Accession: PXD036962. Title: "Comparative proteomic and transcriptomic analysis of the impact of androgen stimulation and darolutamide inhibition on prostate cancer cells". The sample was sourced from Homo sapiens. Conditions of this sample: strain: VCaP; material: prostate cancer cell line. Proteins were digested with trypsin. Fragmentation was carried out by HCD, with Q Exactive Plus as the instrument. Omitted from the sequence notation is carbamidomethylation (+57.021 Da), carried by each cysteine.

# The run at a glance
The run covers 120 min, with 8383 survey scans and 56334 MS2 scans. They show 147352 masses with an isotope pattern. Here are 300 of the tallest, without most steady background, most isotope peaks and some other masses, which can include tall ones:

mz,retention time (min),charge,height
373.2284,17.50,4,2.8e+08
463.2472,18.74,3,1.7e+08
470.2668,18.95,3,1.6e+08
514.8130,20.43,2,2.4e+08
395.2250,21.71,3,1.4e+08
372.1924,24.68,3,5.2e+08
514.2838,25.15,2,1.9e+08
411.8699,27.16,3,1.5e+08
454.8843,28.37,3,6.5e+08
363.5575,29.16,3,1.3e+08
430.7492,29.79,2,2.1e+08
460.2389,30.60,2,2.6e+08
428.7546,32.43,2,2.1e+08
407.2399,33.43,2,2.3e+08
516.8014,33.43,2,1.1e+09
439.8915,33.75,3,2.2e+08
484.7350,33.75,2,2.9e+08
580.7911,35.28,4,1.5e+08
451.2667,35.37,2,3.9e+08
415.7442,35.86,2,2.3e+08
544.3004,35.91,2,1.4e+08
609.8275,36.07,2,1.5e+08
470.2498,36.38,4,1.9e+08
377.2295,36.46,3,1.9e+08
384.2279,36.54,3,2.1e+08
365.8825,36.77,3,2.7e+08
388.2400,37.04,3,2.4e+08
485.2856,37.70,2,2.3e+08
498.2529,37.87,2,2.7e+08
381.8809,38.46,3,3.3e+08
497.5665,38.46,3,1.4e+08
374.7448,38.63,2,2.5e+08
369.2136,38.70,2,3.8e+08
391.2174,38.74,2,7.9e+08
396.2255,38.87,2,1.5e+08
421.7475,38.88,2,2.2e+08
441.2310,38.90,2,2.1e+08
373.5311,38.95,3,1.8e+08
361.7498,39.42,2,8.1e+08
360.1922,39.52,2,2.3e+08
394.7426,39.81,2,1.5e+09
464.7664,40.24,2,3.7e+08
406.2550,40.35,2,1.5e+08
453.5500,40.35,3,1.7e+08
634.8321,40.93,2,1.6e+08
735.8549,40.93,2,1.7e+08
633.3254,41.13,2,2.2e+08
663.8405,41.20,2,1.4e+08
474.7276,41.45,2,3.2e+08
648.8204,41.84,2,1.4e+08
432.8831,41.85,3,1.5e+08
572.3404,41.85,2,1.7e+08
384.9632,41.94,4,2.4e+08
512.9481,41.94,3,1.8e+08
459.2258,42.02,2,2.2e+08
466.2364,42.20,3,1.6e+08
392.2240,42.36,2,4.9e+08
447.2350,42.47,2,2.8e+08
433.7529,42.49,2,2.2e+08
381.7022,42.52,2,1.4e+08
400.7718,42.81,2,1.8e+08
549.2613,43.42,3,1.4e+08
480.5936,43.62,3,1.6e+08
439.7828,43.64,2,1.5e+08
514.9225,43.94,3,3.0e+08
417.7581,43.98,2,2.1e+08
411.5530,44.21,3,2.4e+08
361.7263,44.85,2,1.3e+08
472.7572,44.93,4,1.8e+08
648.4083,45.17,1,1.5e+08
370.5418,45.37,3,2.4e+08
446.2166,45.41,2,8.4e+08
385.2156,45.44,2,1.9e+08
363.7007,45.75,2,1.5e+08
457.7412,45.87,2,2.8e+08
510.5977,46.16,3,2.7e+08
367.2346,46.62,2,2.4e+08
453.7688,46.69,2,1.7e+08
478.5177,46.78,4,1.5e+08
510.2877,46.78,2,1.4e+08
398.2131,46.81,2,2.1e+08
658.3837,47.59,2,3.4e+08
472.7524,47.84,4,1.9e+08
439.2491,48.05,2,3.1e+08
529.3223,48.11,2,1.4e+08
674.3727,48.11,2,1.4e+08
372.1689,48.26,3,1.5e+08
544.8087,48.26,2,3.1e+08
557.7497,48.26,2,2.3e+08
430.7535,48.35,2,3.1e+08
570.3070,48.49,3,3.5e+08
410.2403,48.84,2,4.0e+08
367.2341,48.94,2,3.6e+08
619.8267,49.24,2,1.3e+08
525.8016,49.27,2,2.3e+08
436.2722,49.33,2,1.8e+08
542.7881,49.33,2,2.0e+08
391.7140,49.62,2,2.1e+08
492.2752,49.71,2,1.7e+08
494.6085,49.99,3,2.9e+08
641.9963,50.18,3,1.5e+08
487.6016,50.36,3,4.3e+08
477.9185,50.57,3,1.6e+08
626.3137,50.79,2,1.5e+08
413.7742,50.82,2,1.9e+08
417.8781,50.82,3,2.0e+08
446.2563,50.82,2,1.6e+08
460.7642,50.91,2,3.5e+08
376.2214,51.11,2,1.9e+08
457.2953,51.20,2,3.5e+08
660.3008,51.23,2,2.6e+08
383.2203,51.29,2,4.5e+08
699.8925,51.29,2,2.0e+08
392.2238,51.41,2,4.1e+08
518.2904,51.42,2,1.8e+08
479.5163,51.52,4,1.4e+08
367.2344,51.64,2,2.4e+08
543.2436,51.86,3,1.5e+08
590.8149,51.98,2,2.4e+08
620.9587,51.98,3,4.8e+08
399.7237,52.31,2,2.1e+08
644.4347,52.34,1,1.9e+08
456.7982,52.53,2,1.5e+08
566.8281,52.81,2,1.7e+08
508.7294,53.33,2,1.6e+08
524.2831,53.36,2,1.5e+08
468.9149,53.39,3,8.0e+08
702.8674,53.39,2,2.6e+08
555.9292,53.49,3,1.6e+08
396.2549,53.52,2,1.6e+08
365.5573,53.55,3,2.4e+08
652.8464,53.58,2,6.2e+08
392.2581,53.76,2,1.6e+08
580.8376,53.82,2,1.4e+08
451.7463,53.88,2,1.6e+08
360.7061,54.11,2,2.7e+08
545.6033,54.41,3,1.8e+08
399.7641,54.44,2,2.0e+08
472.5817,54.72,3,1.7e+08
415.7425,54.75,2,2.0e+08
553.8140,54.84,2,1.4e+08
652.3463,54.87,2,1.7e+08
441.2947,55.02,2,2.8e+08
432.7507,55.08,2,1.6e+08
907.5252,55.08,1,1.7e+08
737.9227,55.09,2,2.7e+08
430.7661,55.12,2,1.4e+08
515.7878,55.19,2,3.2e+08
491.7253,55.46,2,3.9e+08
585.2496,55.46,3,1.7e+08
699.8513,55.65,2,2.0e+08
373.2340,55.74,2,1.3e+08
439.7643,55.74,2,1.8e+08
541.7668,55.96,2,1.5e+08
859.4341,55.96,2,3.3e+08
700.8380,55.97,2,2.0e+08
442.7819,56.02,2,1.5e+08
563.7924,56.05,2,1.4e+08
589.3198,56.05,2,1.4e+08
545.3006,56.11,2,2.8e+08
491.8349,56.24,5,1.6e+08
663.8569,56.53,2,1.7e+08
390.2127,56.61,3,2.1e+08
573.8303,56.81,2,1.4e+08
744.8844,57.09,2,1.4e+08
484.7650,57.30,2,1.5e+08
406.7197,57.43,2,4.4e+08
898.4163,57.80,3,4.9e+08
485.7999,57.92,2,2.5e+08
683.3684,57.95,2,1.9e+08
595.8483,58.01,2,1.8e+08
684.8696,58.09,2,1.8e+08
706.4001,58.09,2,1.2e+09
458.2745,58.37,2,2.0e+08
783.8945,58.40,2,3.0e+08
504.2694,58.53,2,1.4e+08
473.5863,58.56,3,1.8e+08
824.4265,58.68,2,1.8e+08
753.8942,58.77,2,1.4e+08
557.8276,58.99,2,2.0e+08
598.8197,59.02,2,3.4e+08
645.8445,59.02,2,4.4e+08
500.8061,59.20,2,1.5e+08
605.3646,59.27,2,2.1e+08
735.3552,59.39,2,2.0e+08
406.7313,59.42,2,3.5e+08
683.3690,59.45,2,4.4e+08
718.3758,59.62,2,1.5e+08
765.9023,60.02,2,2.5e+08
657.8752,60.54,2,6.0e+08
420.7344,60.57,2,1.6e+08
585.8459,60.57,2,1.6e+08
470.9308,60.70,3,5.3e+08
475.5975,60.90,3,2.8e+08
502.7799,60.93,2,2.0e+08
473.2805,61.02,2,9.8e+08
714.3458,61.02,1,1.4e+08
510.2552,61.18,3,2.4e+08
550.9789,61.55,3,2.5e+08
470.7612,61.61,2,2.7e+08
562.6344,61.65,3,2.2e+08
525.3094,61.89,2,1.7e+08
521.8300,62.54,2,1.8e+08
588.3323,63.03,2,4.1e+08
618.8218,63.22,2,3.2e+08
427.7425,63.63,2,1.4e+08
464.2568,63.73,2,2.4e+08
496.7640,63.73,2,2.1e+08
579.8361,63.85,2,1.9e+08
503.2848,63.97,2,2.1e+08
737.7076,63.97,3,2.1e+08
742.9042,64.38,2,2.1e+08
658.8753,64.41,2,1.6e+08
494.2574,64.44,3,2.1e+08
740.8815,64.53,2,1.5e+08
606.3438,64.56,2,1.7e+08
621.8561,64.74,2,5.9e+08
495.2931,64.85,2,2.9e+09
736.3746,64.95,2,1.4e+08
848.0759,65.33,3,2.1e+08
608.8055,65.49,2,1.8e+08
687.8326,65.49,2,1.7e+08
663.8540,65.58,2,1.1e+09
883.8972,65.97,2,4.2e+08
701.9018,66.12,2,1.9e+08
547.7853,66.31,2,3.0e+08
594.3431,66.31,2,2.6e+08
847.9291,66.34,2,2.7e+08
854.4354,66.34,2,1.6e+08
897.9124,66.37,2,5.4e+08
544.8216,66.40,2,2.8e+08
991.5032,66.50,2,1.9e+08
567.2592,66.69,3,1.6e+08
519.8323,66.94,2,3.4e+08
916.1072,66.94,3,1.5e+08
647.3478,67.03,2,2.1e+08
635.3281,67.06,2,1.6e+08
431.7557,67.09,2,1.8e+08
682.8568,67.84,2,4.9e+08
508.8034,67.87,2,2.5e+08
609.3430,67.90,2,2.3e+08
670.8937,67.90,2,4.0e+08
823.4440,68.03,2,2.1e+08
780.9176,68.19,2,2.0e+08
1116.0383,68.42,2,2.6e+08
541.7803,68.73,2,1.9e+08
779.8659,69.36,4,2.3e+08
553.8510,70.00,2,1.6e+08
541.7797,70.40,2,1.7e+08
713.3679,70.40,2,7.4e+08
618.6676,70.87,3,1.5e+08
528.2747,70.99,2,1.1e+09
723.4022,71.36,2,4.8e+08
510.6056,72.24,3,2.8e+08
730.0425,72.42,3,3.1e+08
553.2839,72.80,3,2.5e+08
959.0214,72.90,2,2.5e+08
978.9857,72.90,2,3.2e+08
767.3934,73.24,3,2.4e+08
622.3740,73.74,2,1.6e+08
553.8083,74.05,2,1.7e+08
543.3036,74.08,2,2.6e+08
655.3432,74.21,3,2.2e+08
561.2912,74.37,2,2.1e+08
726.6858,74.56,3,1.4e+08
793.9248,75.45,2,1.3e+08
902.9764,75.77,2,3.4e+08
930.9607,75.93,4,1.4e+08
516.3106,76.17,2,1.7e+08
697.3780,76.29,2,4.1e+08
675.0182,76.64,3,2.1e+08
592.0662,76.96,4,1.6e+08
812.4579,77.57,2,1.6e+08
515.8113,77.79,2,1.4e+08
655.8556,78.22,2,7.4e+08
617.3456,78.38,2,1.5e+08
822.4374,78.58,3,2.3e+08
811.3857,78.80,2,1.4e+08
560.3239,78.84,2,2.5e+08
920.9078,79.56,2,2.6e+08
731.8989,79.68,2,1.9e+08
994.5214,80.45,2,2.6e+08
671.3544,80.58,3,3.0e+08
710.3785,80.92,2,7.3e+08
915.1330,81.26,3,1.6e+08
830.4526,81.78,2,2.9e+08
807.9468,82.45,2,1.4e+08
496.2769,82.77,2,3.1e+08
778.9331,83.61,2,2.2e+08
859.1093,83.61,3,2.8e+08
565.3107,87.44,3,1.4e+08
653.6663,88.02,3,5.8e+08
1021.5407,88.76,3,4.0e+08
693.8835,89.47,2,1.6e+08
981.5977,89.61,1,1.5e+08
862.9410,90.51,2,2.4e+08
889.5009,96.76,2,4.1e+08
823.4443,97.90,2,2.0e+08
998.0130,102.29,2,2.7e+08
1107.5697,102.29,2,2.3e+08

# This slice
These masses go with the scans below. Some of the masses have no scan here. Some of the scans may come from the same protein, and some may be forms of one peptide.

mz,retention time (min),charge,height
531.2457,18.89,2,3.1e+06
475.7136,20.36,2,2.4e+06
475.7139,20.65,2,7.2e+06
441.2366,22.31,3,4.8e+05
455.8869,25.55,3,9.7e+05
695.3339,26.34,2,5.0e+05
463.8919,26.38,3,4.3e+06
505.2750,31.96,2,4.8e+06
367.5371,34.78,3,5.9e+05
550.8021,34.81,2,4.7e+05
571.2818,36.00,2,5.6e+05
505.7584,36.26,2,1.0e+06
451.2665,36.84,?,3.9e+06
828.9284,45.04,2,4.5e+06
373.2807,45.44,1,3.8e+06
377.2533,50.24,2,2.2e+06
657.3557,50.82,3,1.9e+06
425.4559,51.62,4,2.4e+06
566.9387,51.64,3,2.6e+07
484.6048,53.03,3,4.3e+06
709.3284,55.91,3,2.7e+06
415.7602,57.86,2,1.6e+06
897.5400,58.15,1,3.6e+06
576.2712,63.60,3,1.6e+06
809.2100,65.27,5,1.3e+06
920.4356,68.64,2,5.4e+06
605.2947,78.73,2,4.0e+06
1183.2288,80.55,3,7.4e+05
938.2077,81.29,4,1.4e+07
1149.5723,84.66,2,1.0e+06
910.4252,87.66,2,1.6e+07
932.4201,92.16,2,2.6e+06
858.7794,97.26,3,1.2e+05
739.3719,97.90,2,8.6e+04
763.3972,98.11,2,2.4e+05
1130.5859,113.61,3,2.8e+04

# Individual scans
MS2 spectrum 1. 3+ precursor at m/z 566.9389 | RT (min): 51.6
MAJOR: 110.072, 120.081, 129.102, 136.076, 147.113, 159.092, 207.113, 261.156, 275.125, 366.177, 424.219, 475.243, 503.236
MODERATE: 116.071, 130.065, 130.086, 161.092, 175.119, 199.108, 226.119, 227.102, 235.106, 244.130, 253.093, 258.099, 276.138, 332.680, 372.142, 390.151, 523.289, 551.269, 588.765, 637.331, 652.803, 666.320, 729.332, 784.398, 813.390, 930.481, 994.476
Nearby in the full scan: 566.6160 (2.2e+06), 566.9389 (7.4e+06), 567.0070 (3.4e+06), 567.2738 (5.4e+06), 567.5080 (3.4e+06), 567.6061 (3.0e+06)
Candidate sequences:
- LDHHPEWFNVYNK | 99%
Protein: Pterin-4-alpha-carbinolamine dehydratase (PCBD1, P61457)
Interpreted peaks:
136.076 → immonium Y
110.072 → immonium H
120.081 → immonium F
129.102 → y1-H2O
159.092 → immonium W
261.156 → y2
503.236 → b4
424.219 → y3
475.243 → a4
147.113 → y1
275.125 → int HH
366.177 → b3
637.331 → y5
729.332 → b6
130.086 → y1-NH3
227.102 → int PE
253.093 → int DH
390.151 → int DHH
523.289 → y4
784.398 → y6
588.765 → b9 2+
199.108 → int PE-CO
244.130 → y2-NH3

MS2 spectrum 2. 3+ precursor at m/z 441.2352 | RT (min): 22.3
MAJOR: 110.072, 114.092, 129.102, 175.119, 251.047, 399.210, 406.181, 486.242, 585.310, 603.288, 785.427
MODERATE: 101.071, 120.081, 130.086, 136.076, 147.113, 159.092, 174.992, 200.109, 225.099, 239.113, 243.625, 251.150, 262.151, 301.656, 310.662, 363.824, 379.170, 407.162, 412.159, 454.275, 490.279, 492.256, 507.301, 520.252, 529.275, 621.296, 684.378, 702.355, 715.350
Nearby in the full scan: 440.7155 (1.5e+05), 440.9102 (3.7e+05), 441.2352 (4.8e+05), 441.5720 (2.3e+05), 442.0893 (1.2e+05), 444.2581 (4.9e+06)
Candidate sequences:
- QGTHITVVSHSR | 99%
Protein: Pyruvate dehydrogenase E1 component subunit beta, mitochondrial (PDHB, P11177)
Interpreted peaks:
110.072 → immonium H
486.242 → y4
585.310 → y5
399.210 → y3
175.119 → y1
406.181 → b4-H2O
785.427 → y7
520.252 → b5-NH3
621.296 → b6-NH3
684.378 → y6
262.151 → y2
101.071 → a1
225.099 → int SH
243.625 → y4 2+
200.109 → y3 2+
251.150 → int HI
239.113 → int TH
310.662 → b6-H2O 2+

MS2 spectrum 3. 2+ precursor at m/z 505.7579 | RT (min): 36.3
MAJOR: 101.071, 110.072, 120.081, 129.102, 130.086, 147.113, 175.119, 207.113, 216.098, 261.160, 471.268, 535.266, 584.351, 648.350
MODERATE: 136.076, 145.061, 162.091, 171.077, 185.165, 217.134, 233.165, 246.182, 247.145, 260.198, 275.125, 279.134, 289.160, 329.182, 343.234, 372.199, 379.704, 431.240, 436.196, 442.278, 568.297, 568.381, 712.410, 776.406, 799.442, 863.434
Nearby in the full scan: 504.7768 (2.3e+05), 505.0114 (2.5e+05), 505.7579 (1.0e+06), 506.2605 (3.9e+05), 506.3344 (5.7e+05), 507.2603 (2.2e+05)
Candidate sequences:
- FSQLVM(+15.99)NR | 99%
Protein: Serine/threonine-protein kinase SMG1 (SMG1, Q96Q15)
Interpreted peaks:
120.081 → immonium F
101.071 → immonium Q
535.266 → y4
584.351 → y5-CH4SO
648.350 → y5
175.119 → y1
471.268 → y4-CH4SO
207.113 → a2
436.196 → y3
712.410 → y6-CH4SO
799.442 → y7-CH4SO
372.199 → y3-CH4SO
776.406 → y6
329.182 → int SQL
863.434 → y7
289.160 → y2

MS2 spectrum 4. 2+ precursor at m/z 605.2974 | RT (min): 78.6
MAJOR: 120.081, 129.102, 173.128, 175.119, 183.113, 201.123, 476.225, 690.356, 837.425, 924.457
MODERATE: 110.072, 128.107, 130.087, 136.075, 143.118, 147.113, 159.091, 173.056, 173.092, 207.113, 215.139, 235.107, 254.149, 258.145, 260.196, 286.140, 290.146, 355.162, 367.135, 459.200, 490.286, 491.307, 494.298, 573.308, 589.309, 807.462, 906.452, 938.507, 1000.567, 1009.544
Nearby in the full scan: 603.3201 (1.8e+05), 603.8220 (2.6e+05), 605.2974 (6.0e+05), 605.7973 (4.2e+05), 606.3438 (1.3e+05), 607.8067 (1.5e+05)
Candidate sequences:
- N(+0.98)GISFTIWDR | 98%
Protein: Ubiquitin-like modifier-activating enzyme 6 (UBA6, A0AVT1)
Interpreted peaks:
924.457 → y7
175.119 → y1
120.081 → immonium F
690.356 → y5
201.123 → int IS
837.425 → y6
173.128 → int IS-CO
476.225 → y3
183.113 → int IS-H2O
589.309 → y4
258.145 → a3
286.140 → b3
207.113 → int SF-CO
906.452 → y7-H2O
355.162 → b4-H2O
173.056 → b2
459.200 → y3-NH3
215.139 → int TI
159.091 → immonium W
290.146 → y2
235.107 → int SF

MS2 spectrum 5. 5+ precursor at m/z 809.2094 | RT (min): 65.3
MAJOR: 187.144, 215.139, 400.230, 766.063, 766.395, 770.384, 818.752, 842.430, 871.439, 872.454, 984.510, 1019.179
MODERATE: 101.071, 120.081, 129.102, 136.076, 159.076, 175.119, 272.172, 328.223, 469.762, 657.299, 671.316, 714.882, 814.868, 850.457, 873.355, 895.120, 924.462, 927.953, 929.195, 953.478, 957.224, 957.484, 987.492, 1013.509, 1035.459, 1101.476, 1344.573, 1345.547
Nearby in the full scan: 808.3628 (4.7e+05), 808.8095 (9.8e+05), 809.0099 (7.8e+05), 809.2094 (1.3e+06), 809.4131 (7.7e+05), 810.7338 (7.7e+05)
Candidate sequences: no peptide assigned

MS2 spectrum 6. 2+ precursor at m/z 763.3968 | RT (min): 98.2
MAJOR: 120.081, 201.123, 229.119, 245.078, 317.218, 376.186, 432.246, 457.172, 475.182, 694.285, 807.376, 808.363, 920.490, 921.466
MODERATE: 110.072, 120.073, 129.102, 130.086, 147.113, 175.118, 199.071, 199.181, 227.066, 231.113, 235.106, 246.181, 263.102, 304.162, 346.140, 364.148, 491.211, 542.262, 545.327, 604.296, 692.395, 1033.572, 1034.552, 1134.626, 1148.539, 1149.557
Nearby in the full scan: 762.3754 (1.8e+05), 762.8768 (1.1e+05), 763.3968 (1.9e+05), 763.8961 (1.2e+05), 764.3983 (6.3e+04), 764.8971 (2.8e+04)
Candidate sequences:
- EDFTLLDFIN(+0.98)AVK | 99%
Protein: Ubiquitin-like modifier-activating enzyme 6 (UBA6, A0AVT1)
Interpreted peaks:
120.081 → immonium F
432.246 → y4
201.123 → int LD-CO
229.119 → int LD
317.218 → y3
245.078 → b2
376.186 → int LDF
475.182 → b4-H2O
263.102 → int DF
129.102 → y1-H2O
227.066 → b2-H2O
692.395 → y6
147.113 → y1
545.327 → y5
130.086 → y1-NH3
246.181 → y2
491.211 → int DFIN(+0.98)
1134.626 → y10
235.106 → int DF-CO
364.148 → a3

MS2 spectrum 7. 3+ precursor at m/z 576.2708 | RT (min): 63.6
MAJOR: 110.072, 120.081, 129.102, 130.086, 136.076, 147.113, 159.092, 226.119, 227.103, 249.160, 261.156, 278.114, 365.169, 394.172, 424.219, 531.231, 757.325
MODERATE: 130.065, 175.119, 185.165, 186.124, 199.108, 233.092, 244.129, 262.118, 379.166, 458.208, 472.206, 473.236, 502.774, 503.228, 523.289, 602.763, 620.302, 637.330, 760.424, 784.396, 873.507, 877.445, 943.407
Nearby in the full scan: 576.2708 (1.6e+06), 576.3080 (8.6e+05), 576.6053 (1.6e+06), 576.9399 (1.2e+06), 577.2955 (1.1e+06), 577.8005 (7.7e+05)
Relative to scan 1, this peptide measures about 28.00 Da heavier. Recurring here: scan 1's y1, y2, y3, y4, y5 and y6. Shifted by that mass, divided by the ion's charge: that scan's b3 to 394.172, b4 to 531.231, b6 to 757.325, b9 2+ to 602.763.
Candidate sequences:
- (+27.99)-LDHHPEWFNVYNK | 90%
Protein: Pterin-4-alpha-carbinolamine dehydratase (PCBD1, P61457)
Interpreted peaks:
136.076 → immonium Y
120.081 → immonium F
129.102 → y1-H2O
531.231 → b4
159.092 → immonium W
110.072 → immonium H
394.172 → b3
261.156 → y2
147.113 → y1
278.114 → int YN
424.219 → y3
757.325 → b6
130.086 → y1-NH3
227.103 → int PE
199.108 → int PE-CO
602.763 → b9 2+
472.206 → b7 2+
379.166 → b6 2+
637.330 → y5
262.118 → int FN
784.396 → y6
244.129 → y2-NH3
620.302 → y5-NH3
523.289 → y4
943.407 → b7

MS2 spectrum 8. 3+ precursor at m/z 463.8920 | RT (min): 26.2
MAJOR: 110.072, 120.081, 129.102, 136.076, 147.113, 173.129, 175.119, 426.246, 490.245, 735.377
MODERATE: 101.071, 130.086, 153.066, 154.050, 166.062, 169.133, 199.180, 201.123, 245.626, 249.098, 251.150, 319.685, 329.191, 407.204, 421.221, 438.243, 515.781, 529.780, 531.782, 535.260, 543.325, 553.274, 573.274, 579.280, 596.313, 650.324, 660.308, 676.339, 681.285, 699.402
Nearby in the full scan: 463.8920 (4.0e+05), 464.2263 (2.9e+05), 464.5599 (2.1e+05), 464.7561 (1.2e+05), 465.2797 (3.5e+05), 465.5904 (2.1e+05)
Candidate sequences:
- SIQHSISM(+15.99)PAM(+15.99)R | 90%
Protein: Isoform 5 of Tumor protein D52 (TPD52, P55327-5) (or a close relative)
Interpreted peaks:
426.246 → y4-CH4SO
173.129 → a2
110.072 → immonium H
490.245 → y4
175.119 → y1
735.377 → b7-H2O
535.260 → b5-H2O
245.626 → y4 2+
101.071 → immonium Q
201.123 → b2
153.066 → y2-NH3 2+
553.274 → b5
329.191 → y3-CH4SO

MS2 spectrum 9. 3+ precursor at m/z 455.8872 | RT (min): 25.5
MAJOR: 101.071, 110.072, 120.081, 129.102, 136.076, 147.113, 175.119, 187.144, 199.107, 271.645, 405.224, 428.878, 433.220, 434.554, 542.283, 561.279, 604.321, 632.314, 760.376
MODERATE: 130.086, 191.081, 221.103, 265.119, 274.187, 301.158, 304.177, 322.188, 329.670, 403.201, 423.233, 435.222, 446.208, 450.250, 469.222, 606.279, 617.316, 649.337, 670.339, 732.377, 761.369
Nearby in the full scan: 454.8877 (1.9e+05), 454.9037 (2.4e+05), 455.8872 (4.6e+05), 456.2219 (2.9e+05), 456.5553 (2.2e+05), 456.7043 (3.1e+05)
Candidate sequences:
- RFEQAQHM(+15.99)FR | 99%
Protein: Partitioning defective 3 homolog (PARD3, Q8TEW0)
Interpreted peaks:
110.072 → immonium H
405.224 → a3
120.081 → immonium F
542.283 → y4-CH4SO
101.071 → immonium Q
175.119 → y1
760.376 → b6
561.279 → b4
433.220 → b3
632.314 → b5
604.321 → a5
434.554 → parent-CH4SO 3+
322.188 → y2
732.377 → a6
606.279 → y4
469.222 → y3
304.177 → b2
670.339 → y5-CH4SO

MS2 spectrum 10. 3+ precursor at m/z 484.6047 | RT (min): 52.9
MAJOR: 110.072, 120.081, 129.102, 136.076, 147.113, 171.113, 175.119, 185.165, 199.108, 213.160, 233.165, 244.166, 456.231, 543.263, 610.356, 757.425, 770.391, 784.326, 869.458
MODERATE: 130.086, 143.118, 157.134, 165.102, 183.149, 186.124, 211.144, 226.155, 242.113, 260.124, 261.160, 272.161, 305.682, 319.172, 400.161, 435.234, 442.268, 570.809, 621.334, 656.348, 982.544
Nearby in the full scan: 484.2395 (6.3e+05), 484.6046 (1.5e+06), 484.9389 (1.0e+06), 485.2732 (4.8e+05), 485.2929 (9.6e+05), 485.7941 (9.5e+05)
Candidate sequences:
- LPTSALVNLSHGSR | 99%
Protein: 5'-3' exoribonuclease 1 (XRN1, Q8IZH2)
Interpreted peaks:
770.391 → y7
543.263 → y5
869.458 → y8
456.231 → y4
110.072 → immonium H
175.119 → y1
656.348 → y6
242.113 → int TSA-H2O
319.172 → y3
183.149 → a2
272.161 → int SAL
570.809 → y11 2+
982.544 → y9
621.334 → y12 2+
260.124 → int TSA
211.144 → b2
435.234 → y8 2+

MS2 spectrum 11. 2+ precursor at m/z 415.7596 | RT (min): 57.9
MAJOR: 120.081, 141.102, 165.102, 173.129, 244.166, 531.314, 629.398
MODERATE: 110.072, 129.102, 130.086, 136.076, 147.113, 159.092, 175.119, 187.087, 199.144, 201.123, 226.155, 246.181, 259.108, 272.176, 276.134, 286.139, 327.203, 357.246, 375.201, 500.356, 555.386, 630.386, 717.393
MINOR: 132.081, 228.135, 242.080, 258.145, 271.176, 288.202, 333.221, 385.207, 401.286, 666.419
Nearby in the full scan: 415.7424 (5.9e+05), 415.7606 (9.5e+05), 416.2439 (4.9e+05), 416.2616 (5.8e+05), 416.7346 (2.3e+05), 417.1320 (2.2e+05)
Candidate sequences:
- FQVVIPK | 99%
Protein: Trafficking protein particle complex subunit 6A (TRAPPC6A, O75865)
Interpreted peaks:
120.081 → immonium F
244.166 → y2
129.102 → y1-H2O
276.134 → b2
147.113 → y1
226.155 → y2-H2O
555.386 → y5
259.108 → b2-NH3
199.144 → int VV
130.086 → y1-NH3
327.203 → int QVV
357.246 → y3
375.201 → b3
666.419 → y6-NH3
228.135 → int QV

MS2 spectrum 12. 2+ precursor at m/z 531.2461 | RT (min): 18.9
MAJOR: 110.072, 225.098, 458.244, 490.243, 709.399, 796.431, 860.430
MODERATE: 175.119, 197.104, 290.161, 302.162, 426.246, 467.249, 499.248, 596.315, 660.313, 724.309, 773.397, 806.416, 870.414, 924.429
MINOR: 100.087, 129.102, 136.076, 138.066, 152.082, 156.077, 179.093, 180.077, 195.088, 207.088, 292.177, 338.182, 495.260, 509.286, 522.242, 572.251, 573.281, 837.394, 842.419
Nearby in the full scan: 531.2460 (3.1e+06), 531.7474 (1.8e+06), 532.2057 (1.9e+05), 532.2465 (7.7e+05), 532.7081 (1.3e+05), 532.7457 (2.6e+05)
Relative to scan 8, this peptide measures about 328.18 Da lighter. Shared peaks include scan 8's y1 and y4. Moved by the same mass: that scan's b5 to 225.098 (b2 here).
Candidate sequences:
- HSISM(+15.99)PAM(+15.99)R | 99%
Protein: Isoform 5 of Tumor protein D52 (TPD52, P55327-5) (or a close relative)
Interpreted peaks:
110.072 → immonium H
225.098 → b2
860.430 → y8-CH4SO
490.243 → y4
499.248 → parent-CH4SO 2+
773.397 → y7-CH4SO
660.313 → y6-CH4SO
426.246 → y4-CH4SO
175.119 → y1
197.104 → a2
924.429 → y8
724.309 → y6
207.088 → b2-H2O
837.394 → y7
338.182 → b3
522.242 → parent-H2O 2+
573.281 → y5-CH4SO
572.251 → b5

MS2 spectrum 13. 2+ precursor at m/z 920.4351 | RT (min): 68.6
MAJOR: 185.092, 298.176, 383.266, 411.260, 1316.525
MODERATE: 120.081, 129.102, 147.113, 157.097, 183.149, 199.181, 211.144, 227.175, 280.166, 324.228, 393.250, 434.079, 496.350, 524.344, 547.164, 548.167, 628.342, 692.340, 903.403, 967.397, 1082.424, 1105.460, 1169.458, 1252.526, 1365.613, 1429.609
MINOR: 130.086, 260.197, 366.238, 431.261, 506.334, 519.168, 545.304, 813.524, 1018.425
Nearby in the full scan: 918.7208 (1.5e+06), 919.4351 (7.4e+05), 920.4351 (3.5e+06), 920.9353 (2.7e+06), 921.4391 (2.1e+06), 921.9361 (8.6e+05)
Candidate sequences:
- SPLIIFSDCDM(+15.99)NNAVK | 99%
Protein: 4-trimethylaminobutyraldehyde dehydrogenase (ALDH9A1, P49189)
Interpreted peaks:
298.176 → b3
411.260 → b4
383.266 → a4
185.092 → b2
1316.525 → y11
1252.526 → y11-CH4SO
211.144 → int PL
1429.609 → y12
1365.613 → y12-CH4SO
524.344 → b5
1169.458 → y10
280.166 → b3-H2O
157.097 → a2
1105.460 → y10-CH4SO
324.228 → int PLI
199.181 → int LI-CO
496.350 → a5
183.149 → int PL-CO
227.175 → int LI
147.113 → y1
692.340 → y6
393.250 → b4-H2O
967.397 → y8
628.342 → y6-CH4SO
120.081 → immonium F
903.403 → y8-CH4SO
129.102 → y1-H2O
1082.424 → y9
1018.425 → y9-CH4SO
545.304 → y5
431.261 → y4
130.086 → y1-NH3
506.334 → b5-H2O

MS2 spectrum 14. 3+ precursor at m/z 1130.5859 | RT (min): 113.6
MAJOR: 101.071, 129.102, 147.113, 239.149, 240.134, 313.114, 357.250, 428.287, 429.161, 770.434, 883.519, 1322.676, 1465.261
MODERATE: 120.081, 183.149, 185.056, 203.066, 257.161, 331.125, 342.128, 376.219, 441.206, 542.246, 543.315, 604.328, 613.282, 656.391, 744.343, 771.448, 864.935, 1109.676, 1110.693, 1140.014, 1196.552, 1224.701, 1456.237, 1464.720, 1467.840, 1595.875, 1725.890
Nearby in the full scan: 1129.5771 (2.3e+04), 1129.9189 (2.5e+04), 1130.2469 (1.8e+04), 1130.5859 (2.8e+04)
Candidate sequences:
- DSQKPTSPLQ(+0.98)SAGDHLEEELDLLLNLDAPIK as its M+2 isotope | 90%
Protein: Cell death regulator Aven (AVEN, Q9NQS1)
Interpreted peaks:
129.102 → y1-H2O
101.071 → immonium Q
1465.261 → y27 2+
357.250 → y3
428.287 → y4
313.114 → b3-H2O
883.519 → y8
147.113 → y1
1322.676 → y24 2+
770.434 → y7
1140.014 → b21 2+
1224.701 → y11
1595.875 → y14
1109.676 → y10
257.161 → int QK
331.125 → b3
185.056 → b2-H2O
1456.237 → y27-H2O 2+
441.206 → b4-H2O
656.391 → y6
543.315 → y5
1196.552 → b22 2+
744.343 → b7
203.066 → b2

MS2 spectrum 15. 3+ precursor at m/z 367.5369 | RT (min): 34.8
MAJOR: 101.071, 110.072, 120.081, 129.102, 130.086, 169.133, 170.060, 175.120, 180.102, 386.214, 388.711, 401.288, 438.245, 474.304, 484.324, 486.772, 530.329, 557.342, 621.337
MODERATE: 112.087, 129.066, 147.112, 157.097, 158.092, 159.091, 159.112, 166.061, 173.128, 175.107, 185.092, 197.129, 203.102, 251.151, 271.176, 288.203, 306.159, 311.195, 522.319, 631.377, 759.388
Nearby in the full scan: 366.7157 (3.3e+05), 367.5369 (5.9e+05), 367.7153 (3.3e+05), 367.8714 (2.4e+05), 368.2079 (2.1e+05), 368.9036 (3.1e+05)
Candidate sequences:
- GAPVSFRPGGR | 99%
Protein: Nucleolar MIF4G domain-containing protein 1 (NOM1, Q5C9Z4)
Interpreted peaks:
388.711 → y7 2+
438.245 → y8 2+
175.120 → y1
120.081 → immonium F
486.772 → y9 2+
386.214 → y4
101.071 → a2
129.066 → b2
759.388 → y7-NH3
112.087 → immonium R-NH3
158.092 → y1-NH3

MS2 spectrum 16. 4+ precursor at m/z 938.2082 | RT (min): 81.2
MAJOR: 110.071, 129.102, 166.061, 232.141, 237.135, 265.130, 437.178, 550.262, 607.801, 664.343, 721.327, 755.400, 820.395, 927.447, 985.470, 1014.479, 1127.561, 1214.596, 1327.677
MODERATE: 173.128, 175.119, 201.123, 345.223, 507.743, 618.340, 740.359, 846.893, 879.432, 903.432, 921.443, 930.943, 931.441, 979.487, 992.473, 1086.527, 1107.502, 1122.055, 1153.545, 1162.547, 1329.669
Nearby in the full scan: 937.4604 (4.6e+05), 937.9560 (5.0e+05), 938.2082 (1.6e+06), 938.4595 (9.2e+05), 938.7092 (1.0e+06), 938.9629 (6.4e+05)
Candidate sequences: no reliable match

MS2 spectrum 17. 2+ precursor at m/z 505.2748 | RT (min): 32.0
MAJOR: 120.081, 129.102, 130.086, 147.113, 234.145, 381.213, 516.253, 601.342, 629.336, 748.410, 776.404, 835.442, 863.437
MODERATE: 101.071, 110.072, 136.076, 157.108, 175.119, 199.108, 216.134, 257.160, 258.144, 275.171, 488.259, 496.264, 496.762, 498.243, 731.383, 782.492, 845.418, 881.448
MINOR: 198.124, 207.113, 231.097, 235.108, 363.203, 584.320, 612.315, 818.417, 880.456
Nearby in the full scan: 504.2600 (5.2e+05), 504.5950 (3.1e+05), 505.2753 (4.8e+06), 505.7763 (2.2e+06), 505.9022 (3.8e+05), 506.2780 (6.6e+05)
Candidate sequences:
- RGASGSIFSK | 90%
Protein: Serine/threonine-protein kinase MARK2 (MARK2, Q7KZI7)
Interpreted peaks:
120.081 → immonium F
629.336 → b7
234.145 → y2
601.342 → a7
129.102 → y1-H2O
748.410 → a8
147.113 → y1
776.404 → b8
516.253 → b6
130.086 → y1-NH3
381.213 → y3
835.442 → a9
863.437 → b9
216.134 → y2-H2O
258.144 → int GSI
498.243 → b6-H2O
496.762 → parent-NH3 2+
496.264 → parent-H2O 2+
488.259 → a6
845.418 → b9-H2O
363.203 → y3-H2O
612.315 → b7-NH3
235.108 → int FS
207.113 → int FS-CO

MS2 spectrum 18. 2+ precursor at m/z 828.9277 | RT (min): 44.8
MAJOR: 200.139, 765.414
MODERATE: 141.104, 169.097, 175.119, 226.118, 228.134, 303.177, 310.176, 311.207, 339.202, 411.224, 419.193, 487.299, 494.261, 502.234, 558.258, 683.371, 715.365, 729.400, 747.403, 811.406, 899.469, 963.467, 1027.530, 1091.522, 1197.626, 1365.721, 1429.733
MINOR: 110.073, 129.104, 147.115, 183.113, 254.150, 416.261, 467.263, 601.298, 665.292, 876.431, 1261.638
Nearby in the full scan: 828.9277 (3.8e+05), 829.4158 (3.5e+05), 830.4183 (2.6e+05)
Candidate sequences:
- NIPAGLQSM(+15.99)NQALQR | 99%
Protein: Rab-like protein 6 (RABL6, Q3YEC7)
Interpreted peaks:
200.139 → a2
715.365 → y13 2+
226.118 → int PAG
963.467 → y8
1365.721 → y13-CH4SO
899.469 → y8-CH4SO
1091.522 → y9
175.119 → y1
1027.530 → y9-CH4SO
339.202 → int IPAG
729.400 → y6
1429.733 → y13
303.177 → y2
487.299 → y4
228.134 → b2
1197.626 → y11-CH4SO
416.261 → y3
1261.638 → y11
467.263 → int PAGLQ
876.431 → y7

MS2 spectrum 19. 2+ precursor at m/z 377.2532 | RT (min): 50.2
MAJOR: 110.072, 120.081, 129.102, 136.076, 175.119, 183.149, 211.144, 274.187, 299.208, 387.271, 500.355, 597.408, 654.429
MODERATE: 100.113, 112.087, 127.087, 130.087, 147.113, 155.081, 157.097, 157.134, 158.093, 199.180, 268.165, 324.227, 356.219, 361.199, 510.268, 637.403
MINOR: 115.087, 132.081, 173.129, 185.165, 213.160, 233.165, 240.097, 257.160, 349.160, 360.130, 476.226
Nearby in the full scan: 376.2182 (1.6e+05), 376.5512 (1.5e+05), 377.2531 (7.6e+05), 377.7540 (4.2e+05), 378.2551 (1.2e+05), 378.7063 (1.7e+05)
Candidate sequences:
- VGPLLVR | 99%
Protein: Peroxisomal ATPase PEX6 (PEX6, Q13608)
Interpreted peaks:
387.271 → y3
654.429 → y6
500.355 → y4
299.208 → y5 2+
183.149 → int PL-CO
175.119 → y1
597.408 → y5
129.102 → a2
274.187 → y2
211.144 → int PL
155.081 → int GP
127.087 → int GP-CO
157.097 → b2
268.165 → int GPL
324.227 → int PLL
158.093 → y1-NH3
112.087 → immonium R-NH3
637.403 → y6-NH3
213.160 → int LV
257.160 → y2-NH3
185.165 → int LV-CO

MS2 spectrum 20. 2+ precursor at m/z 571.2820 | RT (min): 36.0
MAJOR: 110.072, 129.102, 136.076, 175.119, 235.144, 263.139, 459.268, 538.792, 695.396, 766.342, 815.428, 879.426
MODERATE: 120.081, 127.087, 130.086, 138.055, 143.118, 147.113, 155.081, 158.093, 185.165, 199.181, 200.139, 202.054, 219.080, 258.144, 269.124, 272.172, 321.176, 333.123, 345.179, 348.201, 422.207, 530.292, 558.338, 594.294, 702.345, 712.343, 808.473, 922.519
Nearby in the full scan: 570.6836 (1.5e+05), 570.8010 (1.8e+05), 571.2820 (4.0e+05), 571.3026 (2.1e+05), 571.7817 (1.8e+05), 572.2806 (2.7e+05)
Candidate sequences:
- YVLGDTAM(+15.99)QK | 99%
Protein: Ubiquitin-like modifier-activating enzyme 6 (UBA6, A0AVT1)
Interpreted peaks:
136.076 → immonium Y
235.144 → a2
129.102 → y1-H2O
263.139 → b2
815.428 → y8-CH4SO
879.426 → y8
766.342 → y7
147.113 → y1
702.345 → b7-H2O
130.086 → y1-NH3
594.294 → y5
219.080 → int AM(+15.99)
530.292 → y5-CH4SO
422.207 → y3
258.144 → y2-NH3

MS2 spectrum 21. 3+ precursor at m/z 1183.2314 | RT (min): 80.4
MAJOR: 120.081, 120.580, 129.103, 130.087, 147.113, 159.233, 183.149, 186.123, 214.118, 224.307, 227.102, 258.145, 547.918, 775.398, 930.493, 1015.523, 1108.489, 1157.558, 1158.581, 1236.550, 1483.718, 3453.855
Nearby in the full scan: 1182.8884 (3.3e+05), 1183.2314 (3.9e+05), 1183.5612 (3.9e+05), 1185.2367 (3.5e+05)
Candidate sequences: no peptide assigned

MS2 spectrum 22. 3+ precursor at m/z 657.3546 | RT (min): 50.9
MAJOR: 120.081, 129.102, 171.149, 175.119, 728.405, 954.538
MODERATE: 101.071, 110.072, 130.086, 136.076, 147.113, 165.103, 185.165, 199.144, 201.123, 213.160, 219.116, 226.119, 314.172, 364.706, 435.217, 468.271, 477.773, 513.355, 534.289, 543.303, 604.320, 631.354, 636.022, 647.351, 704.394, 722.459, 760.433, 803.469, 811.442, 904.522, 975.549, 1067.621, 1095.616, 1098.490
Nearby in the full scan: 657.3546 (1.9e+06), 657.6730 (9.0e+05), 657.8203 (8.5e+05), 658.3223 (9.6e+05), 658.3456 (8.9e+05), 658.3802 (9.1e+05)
Candidate sequences:
- LREPLLSGSAAM(+15.99)PGASLQR | 90%
Protein: Beta-1,4-galactosyltransferase 1 (B4GALT1, P15291)
Interpreted peaks:
728.405 → y7
175.119 → y1
364.706 → y7 2+
101.071 → immonium Q
631.354 → y6
722.459 → b6
1095.616 → b11
636.022 → parent-CH4SO 3+
226.119 → int PGA
468.271 → b9-H2O 2+
811.442 → y8-CH4SO
1067.621 → a11

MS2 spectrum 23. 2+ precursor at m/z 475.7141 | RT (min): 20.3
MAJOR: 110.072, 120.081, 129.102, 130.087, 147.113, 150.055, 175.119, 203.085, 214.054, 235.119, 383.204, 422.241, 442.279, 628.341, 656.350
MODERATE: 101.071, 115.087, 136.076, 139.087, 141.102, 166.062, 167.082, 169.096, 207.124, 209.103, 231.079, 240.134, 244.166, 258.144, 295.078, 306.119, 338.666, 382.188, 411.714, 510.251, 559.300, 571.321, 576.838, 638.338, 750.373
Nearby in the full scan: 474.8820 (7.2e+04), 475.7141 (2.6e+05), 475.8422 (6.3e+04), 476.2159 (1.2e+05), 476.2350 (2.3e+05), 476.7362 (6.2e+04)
Candidate sequences:
- M(+15.99)M(+15.99)PHFQK | 99%
Protein: Protein disulfide-isomerase A5 (PDIA5, Q14554)
Interpreted peaks:
110.072 → immonium H
129.102 → y1-H2O
656.350 → y5
147.113 → y1
130.087 → y1-NH3
120.081 → immonium F
422.241 → y3
101.071 → immonium Q
231.079 → b2-CH4SO
382.188 → int PHF
295.078 → b2
559.300 → y4
258.144 → y2-NH3

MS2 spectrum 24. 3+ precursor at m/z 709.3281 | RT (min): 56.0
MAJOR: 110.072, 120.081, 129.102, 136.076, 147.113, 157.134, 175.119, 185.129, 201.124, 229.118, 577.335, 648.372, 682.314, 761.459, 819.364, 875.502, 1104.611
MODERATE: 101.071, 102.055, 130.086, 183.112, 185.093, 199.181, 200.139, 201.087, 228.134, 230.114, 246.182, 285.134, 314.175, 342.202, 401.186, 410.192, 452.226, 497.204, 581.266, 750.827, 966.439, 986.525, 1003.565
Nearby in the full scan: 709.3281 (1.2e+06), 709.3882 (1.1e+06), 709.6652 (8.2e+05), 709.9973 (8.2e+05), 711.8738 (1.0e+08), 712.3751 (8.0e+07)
Candidate sequences:
- VELFHYQDGAFHTEYNR | 99%
Protein: Protein disulfide-isomerase A5 (PDIA5, Q14554)
Interpreted peaks:
110.072 → immonium H
120.081 → immonium F
682.314 → y5
229.118 → b2
136.076 → immonium Y
819.364 → y6
175.119 → y1
201.124 → a2
101.071 → immonium Q
285.134 → int FH
410.192 → y6 2+
102.055 → immonium E
750.827 → y12 2+
581.266 → y4
401.186 → y6-H2O 2+
342.202 → b3
966.439 → y7
452.226 → y3

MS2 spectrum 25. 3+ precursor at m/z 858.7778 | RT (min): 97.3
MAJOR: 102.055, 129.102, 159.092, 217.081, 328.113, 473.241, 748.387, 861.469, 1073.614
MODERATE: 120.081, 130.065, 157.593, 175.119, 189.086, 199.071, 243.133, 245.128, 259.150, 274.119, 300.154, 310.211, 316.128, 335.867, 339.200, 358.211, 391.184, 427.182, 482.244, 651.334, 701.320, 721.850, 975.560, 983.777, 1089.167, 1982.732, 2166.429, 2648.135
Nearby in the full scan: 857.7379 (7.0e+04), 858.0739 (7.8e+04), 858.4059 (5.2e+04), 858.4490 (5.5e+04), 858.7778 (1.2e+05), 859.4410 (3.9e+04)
Candidate sequences:
- TDLN(+0.98)GKQQEWEAVVLIPFIDEK as its M+1 isotope | 80%
- another sequence or form | 20%
Protein: 5'-3' exoribonuclease 1 (XRN1, Q8IZH2), if the peptide is right
Interpreted peaks:
748.387 → y6
129.102 → y1-H2O
159.092 → immonium W
473.241 → int PFID
861.469 → y7
1073.614 → y9
217.081 → b2
102.055 → immonium E
300.154 → int EAV
391.184 → y3
245.128 → int PF
120.081 → immonium F
427.182 → b4-H2O
316.128 → int EW
358.211 → int IPF
701.320 → b12 2+
651.334 → y5
199.071 → b2-H2O
189.086 → a2

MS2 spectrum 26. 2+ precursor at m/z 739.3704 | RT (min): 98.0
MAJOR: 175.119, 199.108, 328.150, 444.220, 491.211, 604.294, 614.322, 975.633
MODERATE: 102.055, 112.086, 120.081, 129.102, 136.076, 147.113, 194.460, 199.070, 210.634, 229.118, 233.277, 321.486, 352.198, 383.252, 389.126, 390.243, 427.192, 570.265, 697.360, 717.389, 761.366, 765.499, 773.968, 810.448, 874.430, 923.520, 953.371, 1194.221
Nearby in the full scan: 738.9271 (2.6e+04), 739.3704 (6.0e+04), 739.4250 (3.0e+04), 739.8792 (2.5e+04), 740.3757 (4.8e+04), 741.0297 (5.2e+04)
Candidate sequences:
- (+27.99)-AVEYLLM(+15.99)GIPGDR | 90%
Protein: UV excision repair protein RAD23 homolog B (RAD23B, P54727)
Interpreted peaks:
444.220 → y4
491.211 → b4
328.150 → b3
175.119 → y1
614.322 → y6
604.294 → b5
199.108 → b2
102.055 → immonium E
697.360 → y7-CH4SO
761.366 → y7
427.192 → y4-NH3
136.076 → immonium Y
874.430 → y8
810.448 → y8-CH4SO
229.118 → int VE
717.389 → b6
112.086 → immonium R-NH3

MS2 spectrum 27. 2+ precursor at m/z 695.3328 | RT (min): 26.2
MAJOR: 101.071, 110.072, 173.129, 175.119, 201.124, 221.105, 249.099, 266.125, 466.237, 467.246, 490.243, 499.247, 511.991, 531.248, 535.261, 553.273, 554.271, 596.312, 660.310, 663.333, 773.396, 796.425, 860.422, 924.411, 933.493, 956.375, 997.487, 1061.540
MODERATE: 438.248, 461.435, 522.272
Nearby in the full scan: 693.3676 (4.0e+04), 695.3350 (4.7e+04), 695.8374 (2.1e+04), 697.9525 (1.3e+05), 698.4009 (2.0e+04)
The same neutral mass as scan 8, at another charge and at about the same time. The peaks in common include that scan's b2, b5, y1 and y4.
Candidate sequences:
- SIQHSISM(+15.99)PAM(+15.99)R | 99%
Protein: Isoform 5 of Tumor protein D52 (TPD52, P55327-5) (or a close relative)
Interpreted peaks:
173.129 → a2
110.072 → immonium H
101.071 → immonium Q
663.333 → parent-CH4SO 2+
660.310 → y6-CH4SO
490.243 → y4
499.247 → b9 2+
997.487 → b9
466.237 → b4
924.411 → y8
201.124 → b2
175.119 → y1
535.261 → b5-H2O
266.125 → int QH
553.273 → b5
531.248 → y9 2+
773.396 → y7-CH4SO
438.248 → a4

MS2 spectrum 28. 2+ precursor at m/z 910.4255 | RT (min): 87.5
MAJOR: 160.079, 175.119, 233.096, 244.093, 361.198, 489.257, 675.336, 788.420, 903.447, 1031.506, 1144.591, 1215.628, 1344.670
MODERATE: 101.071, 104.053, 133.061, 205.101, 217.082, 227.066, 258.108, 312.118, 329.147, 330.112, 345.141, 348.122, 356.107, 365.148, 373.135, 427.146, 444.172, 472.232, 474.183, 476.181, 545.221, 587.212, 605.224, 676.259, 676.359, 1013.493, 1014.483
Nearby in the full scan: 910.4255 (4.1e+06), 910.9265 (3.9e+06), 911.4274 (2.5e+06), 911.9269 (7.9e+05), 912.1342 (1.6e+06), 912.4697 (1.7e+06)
Candidate sequences:
- MTDQEAIQDLWQWR | 99%
Protein: Nucleophosmin (NPM1, P06748)
Interpreted peaks:
1031.506 → y7
1215.628 → y9
788.420 → y5
1144.591 → y8
903.447 → y6
675.336 → y4
489.257 → y3
361.198 → y2
175.119 → y1
1344.670 → y10
244.093 → int DQ
233.096 → b2
205.101 → a2
1014.483 → y7-NH3
104.053 → immonium M
373.135 → int DQE
444.172 → int DQEA
345.141 → int TDQ
476.181 → b4
258.108 → int QE
329.147 → int QEA
605.224 → b5
348.122 → b3
474.183 → int TDQE
330.112 → b3-H2O
676.259 → b6
101.071 → immonium Q
217.082 → int TD
1013.493 → y7-H2O
472.232 → y3-NH3
587.212 → b5-H2O

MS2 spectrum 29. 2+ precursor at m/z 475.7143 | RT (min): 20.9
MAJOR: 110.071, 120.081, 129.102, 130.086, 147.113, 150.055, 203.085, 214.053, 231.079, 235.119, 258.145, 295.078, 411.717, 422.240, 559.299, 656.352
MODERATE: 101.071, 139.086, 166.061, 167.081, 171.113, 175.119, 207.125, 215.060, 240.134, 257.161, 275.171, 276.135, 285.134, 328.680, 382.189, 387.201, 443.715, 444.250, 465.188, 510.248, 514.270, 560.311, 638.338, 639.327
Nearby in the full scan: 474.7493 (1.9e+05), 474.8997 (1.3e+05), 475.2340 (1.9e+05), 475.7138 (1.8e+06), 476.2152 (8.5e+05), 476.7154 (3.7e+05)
The same precursor as scan 23. Recurring here: scan 23's b2, y1, y3, y4 and y5.
Candidate sequences:
- M(+15.99)M(+15.99)PHFQK | 99%
Protein: Protein disulfide-isomerase A5 (PDIA5, Q14554)
Interpreted peaks:
656.352 → y5
129.102 → y1-H2O
422.240 → y3
147.113 → y1
110.071 → immonium H
130.086 → y1-NH3
559.299 → y4
295.078 → b2
120.081 → immonium F
231.079 → b2-CH4SO
258.145 → y2-NH3
510.248 → int PHFQ
101.071 → immonium Q
382.189 → int PHF
443.715 → parent-CH4SO 2+
328.680 → y5 2+
275.171 → y2
257.161 → y2-H2O
465.188 → b4-CH4SO
639.327 → y5-NH3

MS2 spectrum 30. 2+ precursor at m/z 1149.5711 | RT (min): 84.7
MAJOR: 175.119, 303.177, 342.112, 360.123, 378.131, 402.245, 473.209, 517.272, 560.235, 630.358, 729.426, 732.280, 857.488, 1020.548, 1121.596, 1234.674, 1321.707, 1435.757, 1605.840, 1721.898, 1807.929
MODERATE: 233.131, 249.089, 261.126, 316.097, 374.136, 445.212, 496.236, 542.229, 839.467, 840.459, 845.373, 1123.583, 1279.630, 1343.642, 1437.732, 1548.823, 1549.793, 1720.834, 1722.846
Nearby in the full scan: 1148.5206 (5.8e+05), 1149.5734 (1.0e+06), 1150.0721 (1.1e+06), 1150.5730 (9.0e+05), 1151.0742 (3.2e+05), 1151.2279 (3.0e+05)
Candidate sequences:
- ETM(+15.99)LSDGLNSLTYQVLDVQR | 99%
Protein: Beta-1,4-galactosyltransferase 1 (B4GALT1, P15291)
Interpreted peaks:
360.123 → b3-H2O
1121.596 → y9
402.245 → y3
517.272 → y4
630.358 → y5
1435.757 → y12
1020.548 → y8
729.426 → y6
1321.707 → y11
857.488 → y7
303.177 → y2
378.131 → b3
1605.840 → y14
175.119 → y1
732.280 → b7-H2O
473.209 → b4-H2O
1807.929 → y16
1234.674 → y10
560.235 → b5-H2O
1548.823 → y13
233.131 → int M(+15.99)L-CO
840.459 → y7-NH3
845.373 → b8-H2O
839.467 → y7-H2O
261.126 → int M(+15.99)L
249.089 → int TM(+15.99)

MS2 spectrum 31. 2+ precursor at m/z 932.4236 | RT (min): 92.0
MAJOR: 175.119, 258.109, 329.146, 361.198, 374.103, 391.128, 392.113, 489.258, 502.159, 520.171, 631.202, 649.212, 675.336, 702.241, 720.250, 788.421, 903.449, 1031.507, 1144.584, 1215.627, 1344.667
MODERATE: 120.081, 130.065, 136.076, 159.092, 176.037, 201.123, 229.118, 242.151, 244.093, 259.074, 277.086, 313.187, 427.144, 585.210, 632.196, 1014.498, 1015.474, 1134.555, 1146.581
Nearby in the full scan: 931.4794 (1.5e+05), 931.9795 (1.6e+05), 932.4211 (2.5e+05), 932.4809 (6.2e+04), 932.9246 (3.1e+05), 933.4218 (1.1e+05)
Against scan 28, the neutral mass is about 44.00 Da heavier. The peaks in common include that scan's y3, y4, y5, y6, y7, y8, y9 and y10. Moved by the same mass: scan 28's b2 to 277.086, b3 to 392.113, b4 to 520.171, b5 to 649.212, b6 to 720.250.
Candidate sequences:
- (+27.99)-M(+15.99)TDQEAIQDLWQWR | 75%
- M(+15.99)T(+27.99)DQEAIQDLWQWR | 10%
The fragments leave the site open.
Protein: Nucleophosmin (NPM1, P06748)
Interpreted peaks (top candidate):
1031.507 → y7
649.212 → b5
675.336 → y4
1215.627 → y9
489.258 → y3
175.119 → y1
361.198 → y2
788.421 → y5
1144.584 → y8
903.449 → y6
720.250 → b6
502.159 → b4-H2O
374.103 → b3-H2O
329.146 → int QEA
392.113 → b3
1344.667 → y10
631.202 → b5-H2O
258.109 → int QE
520.171 → b4
702.241 → b6-H2O
277.086 → b2
176.037 → b1
259.074 → b2-H2O
201.123 → int DL-CO
159.092 → immonium W
244.093 → int DQ
242.151 → int IQ
229.118 → int DL
313.187 → int AIQ

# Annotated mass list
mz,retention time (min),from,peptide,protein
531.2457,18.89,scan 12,HSISM(+15.99)PAM(+15.99)R,TPD52 (or a close relative)
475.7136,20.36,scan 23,M(+15.99)M(+15.99)PHFQK,PDIA5
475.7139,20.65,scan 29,M(+15.99)M(+15.99)PHFQK,PDIA5
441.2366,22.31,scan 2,QGTHITVVSHSR,PDHB
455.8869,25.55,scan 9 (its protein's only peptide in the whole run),RFEQAQHM(+15.99)FR,PARD3 (rests on one peptide)
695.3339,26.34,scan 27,SIQHSISM(+15.99)PAM(+15.99)R,TPD52 (or a close relative)
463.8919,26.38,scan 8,SIQHSISM(+15.99)PAM(+15.99)R,TPD52 (or a close relative)
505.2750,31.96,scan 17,RGASGSIFSK,MARK2
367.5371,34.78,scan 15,GAPVSFRPGGR,NOM1
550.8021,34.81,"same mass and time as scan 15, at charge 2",GAPVSFRPGGR,NOM1
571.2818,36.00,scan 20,YVLGDTAM(+15.99)QK,UBA6
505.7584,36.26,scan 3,FSQLVM(+15.99)NR,SMG1
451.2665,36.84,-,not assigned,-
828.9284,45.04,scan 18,NIPAGLQSM(+15.99)NQALQR,RABL6
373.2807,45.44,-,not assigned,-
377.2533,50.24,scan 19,VGPLLVR,PEX6
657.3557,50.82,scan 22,LREPLLSGSAAM(+15.99)PGASLQR,B4GALT1
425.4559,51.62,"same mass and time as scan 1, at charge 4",LDHHPEWFNVYNK,PCBD1
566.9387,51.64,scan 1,LDHHPEWFNVYNK,PCBD1
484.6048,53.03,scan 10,LPTSALVNLSHGSR,XRN1
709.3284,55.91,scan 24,VELFHYQDGAFHTEYNR,PDIA5
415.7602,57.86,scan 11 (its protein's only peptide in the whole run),FQVVIPK,TRAPPC6A (rests on one peptide)
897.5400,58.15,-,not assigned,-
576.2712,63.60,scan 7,(+27.99)-LDHHPEWFNVYNK,PCBD1
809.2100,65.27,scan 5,not assigned,-
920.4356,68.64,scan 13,SPLIIFSDCDM(+15.99)NNAVK,ALDH9A1
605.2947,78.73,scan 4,N(+0.98)GISFTIWDR,UBA6
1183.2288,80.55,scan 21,not assigned,-
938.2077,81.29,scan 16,not assigned,-
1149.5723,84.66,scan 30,ETM(+15.99)LSDGLNSLTYQVLDVQR,B4GALT1
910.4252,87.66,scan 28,MTDQEAIQDLWQWR,NPM1
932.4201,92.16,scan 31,(+27.99)-M(+15.99)TDQEAIQDLWQWR (site uncertain),NPM1
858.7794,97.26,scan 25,TDLN(+0.98)GKQQEWEAVVLIPFIDEK as its M+1 isotope (uncertain),"XRN1, if the peptide is right"
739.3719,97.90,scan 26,(+27.99)-AVEYLLM(+15.99)GIPGDR,RAD23B
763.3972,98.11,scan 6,EDFTLLDFIN(+0.98)AVK,UBA6
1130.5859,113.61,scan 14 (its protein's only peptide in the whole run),DSQKPTSPLQ(+0.98)SAGDHLEEELDLLLNLDAPIK as its M+2 isotope,AVEN (rests on one peptide)

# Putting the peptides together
- Scans 4, 6 and 20: 3 peptides of Ubiquitin-like modifier-activating enzyme 6 (UBA6, A0AVT1). These scans cover residues 49-58, 948-957 and 964-976 of its 1052 residues.
- Scans 8, 12 and 27: 2 peptides of Isoform 5 of Tumor protein D52 (TPD52, P55327-5). These scans cover residues 172-183 of its 238 residues. Each could also come from a close relative.
- Scans 22 and 30: 2 peptides of Beta-1,4-galactosyltransferase 1 (B4GALT1, P15291). These scans cover residues 3-21 and 364-383 of its 398 residues.
- Scans 23, 24 and 29: 2 peptides of Protein disulfide-isomerase A5 (PDIA5, Q14554). These scans cover residues 108-124 and 188-194 of its 519 residues.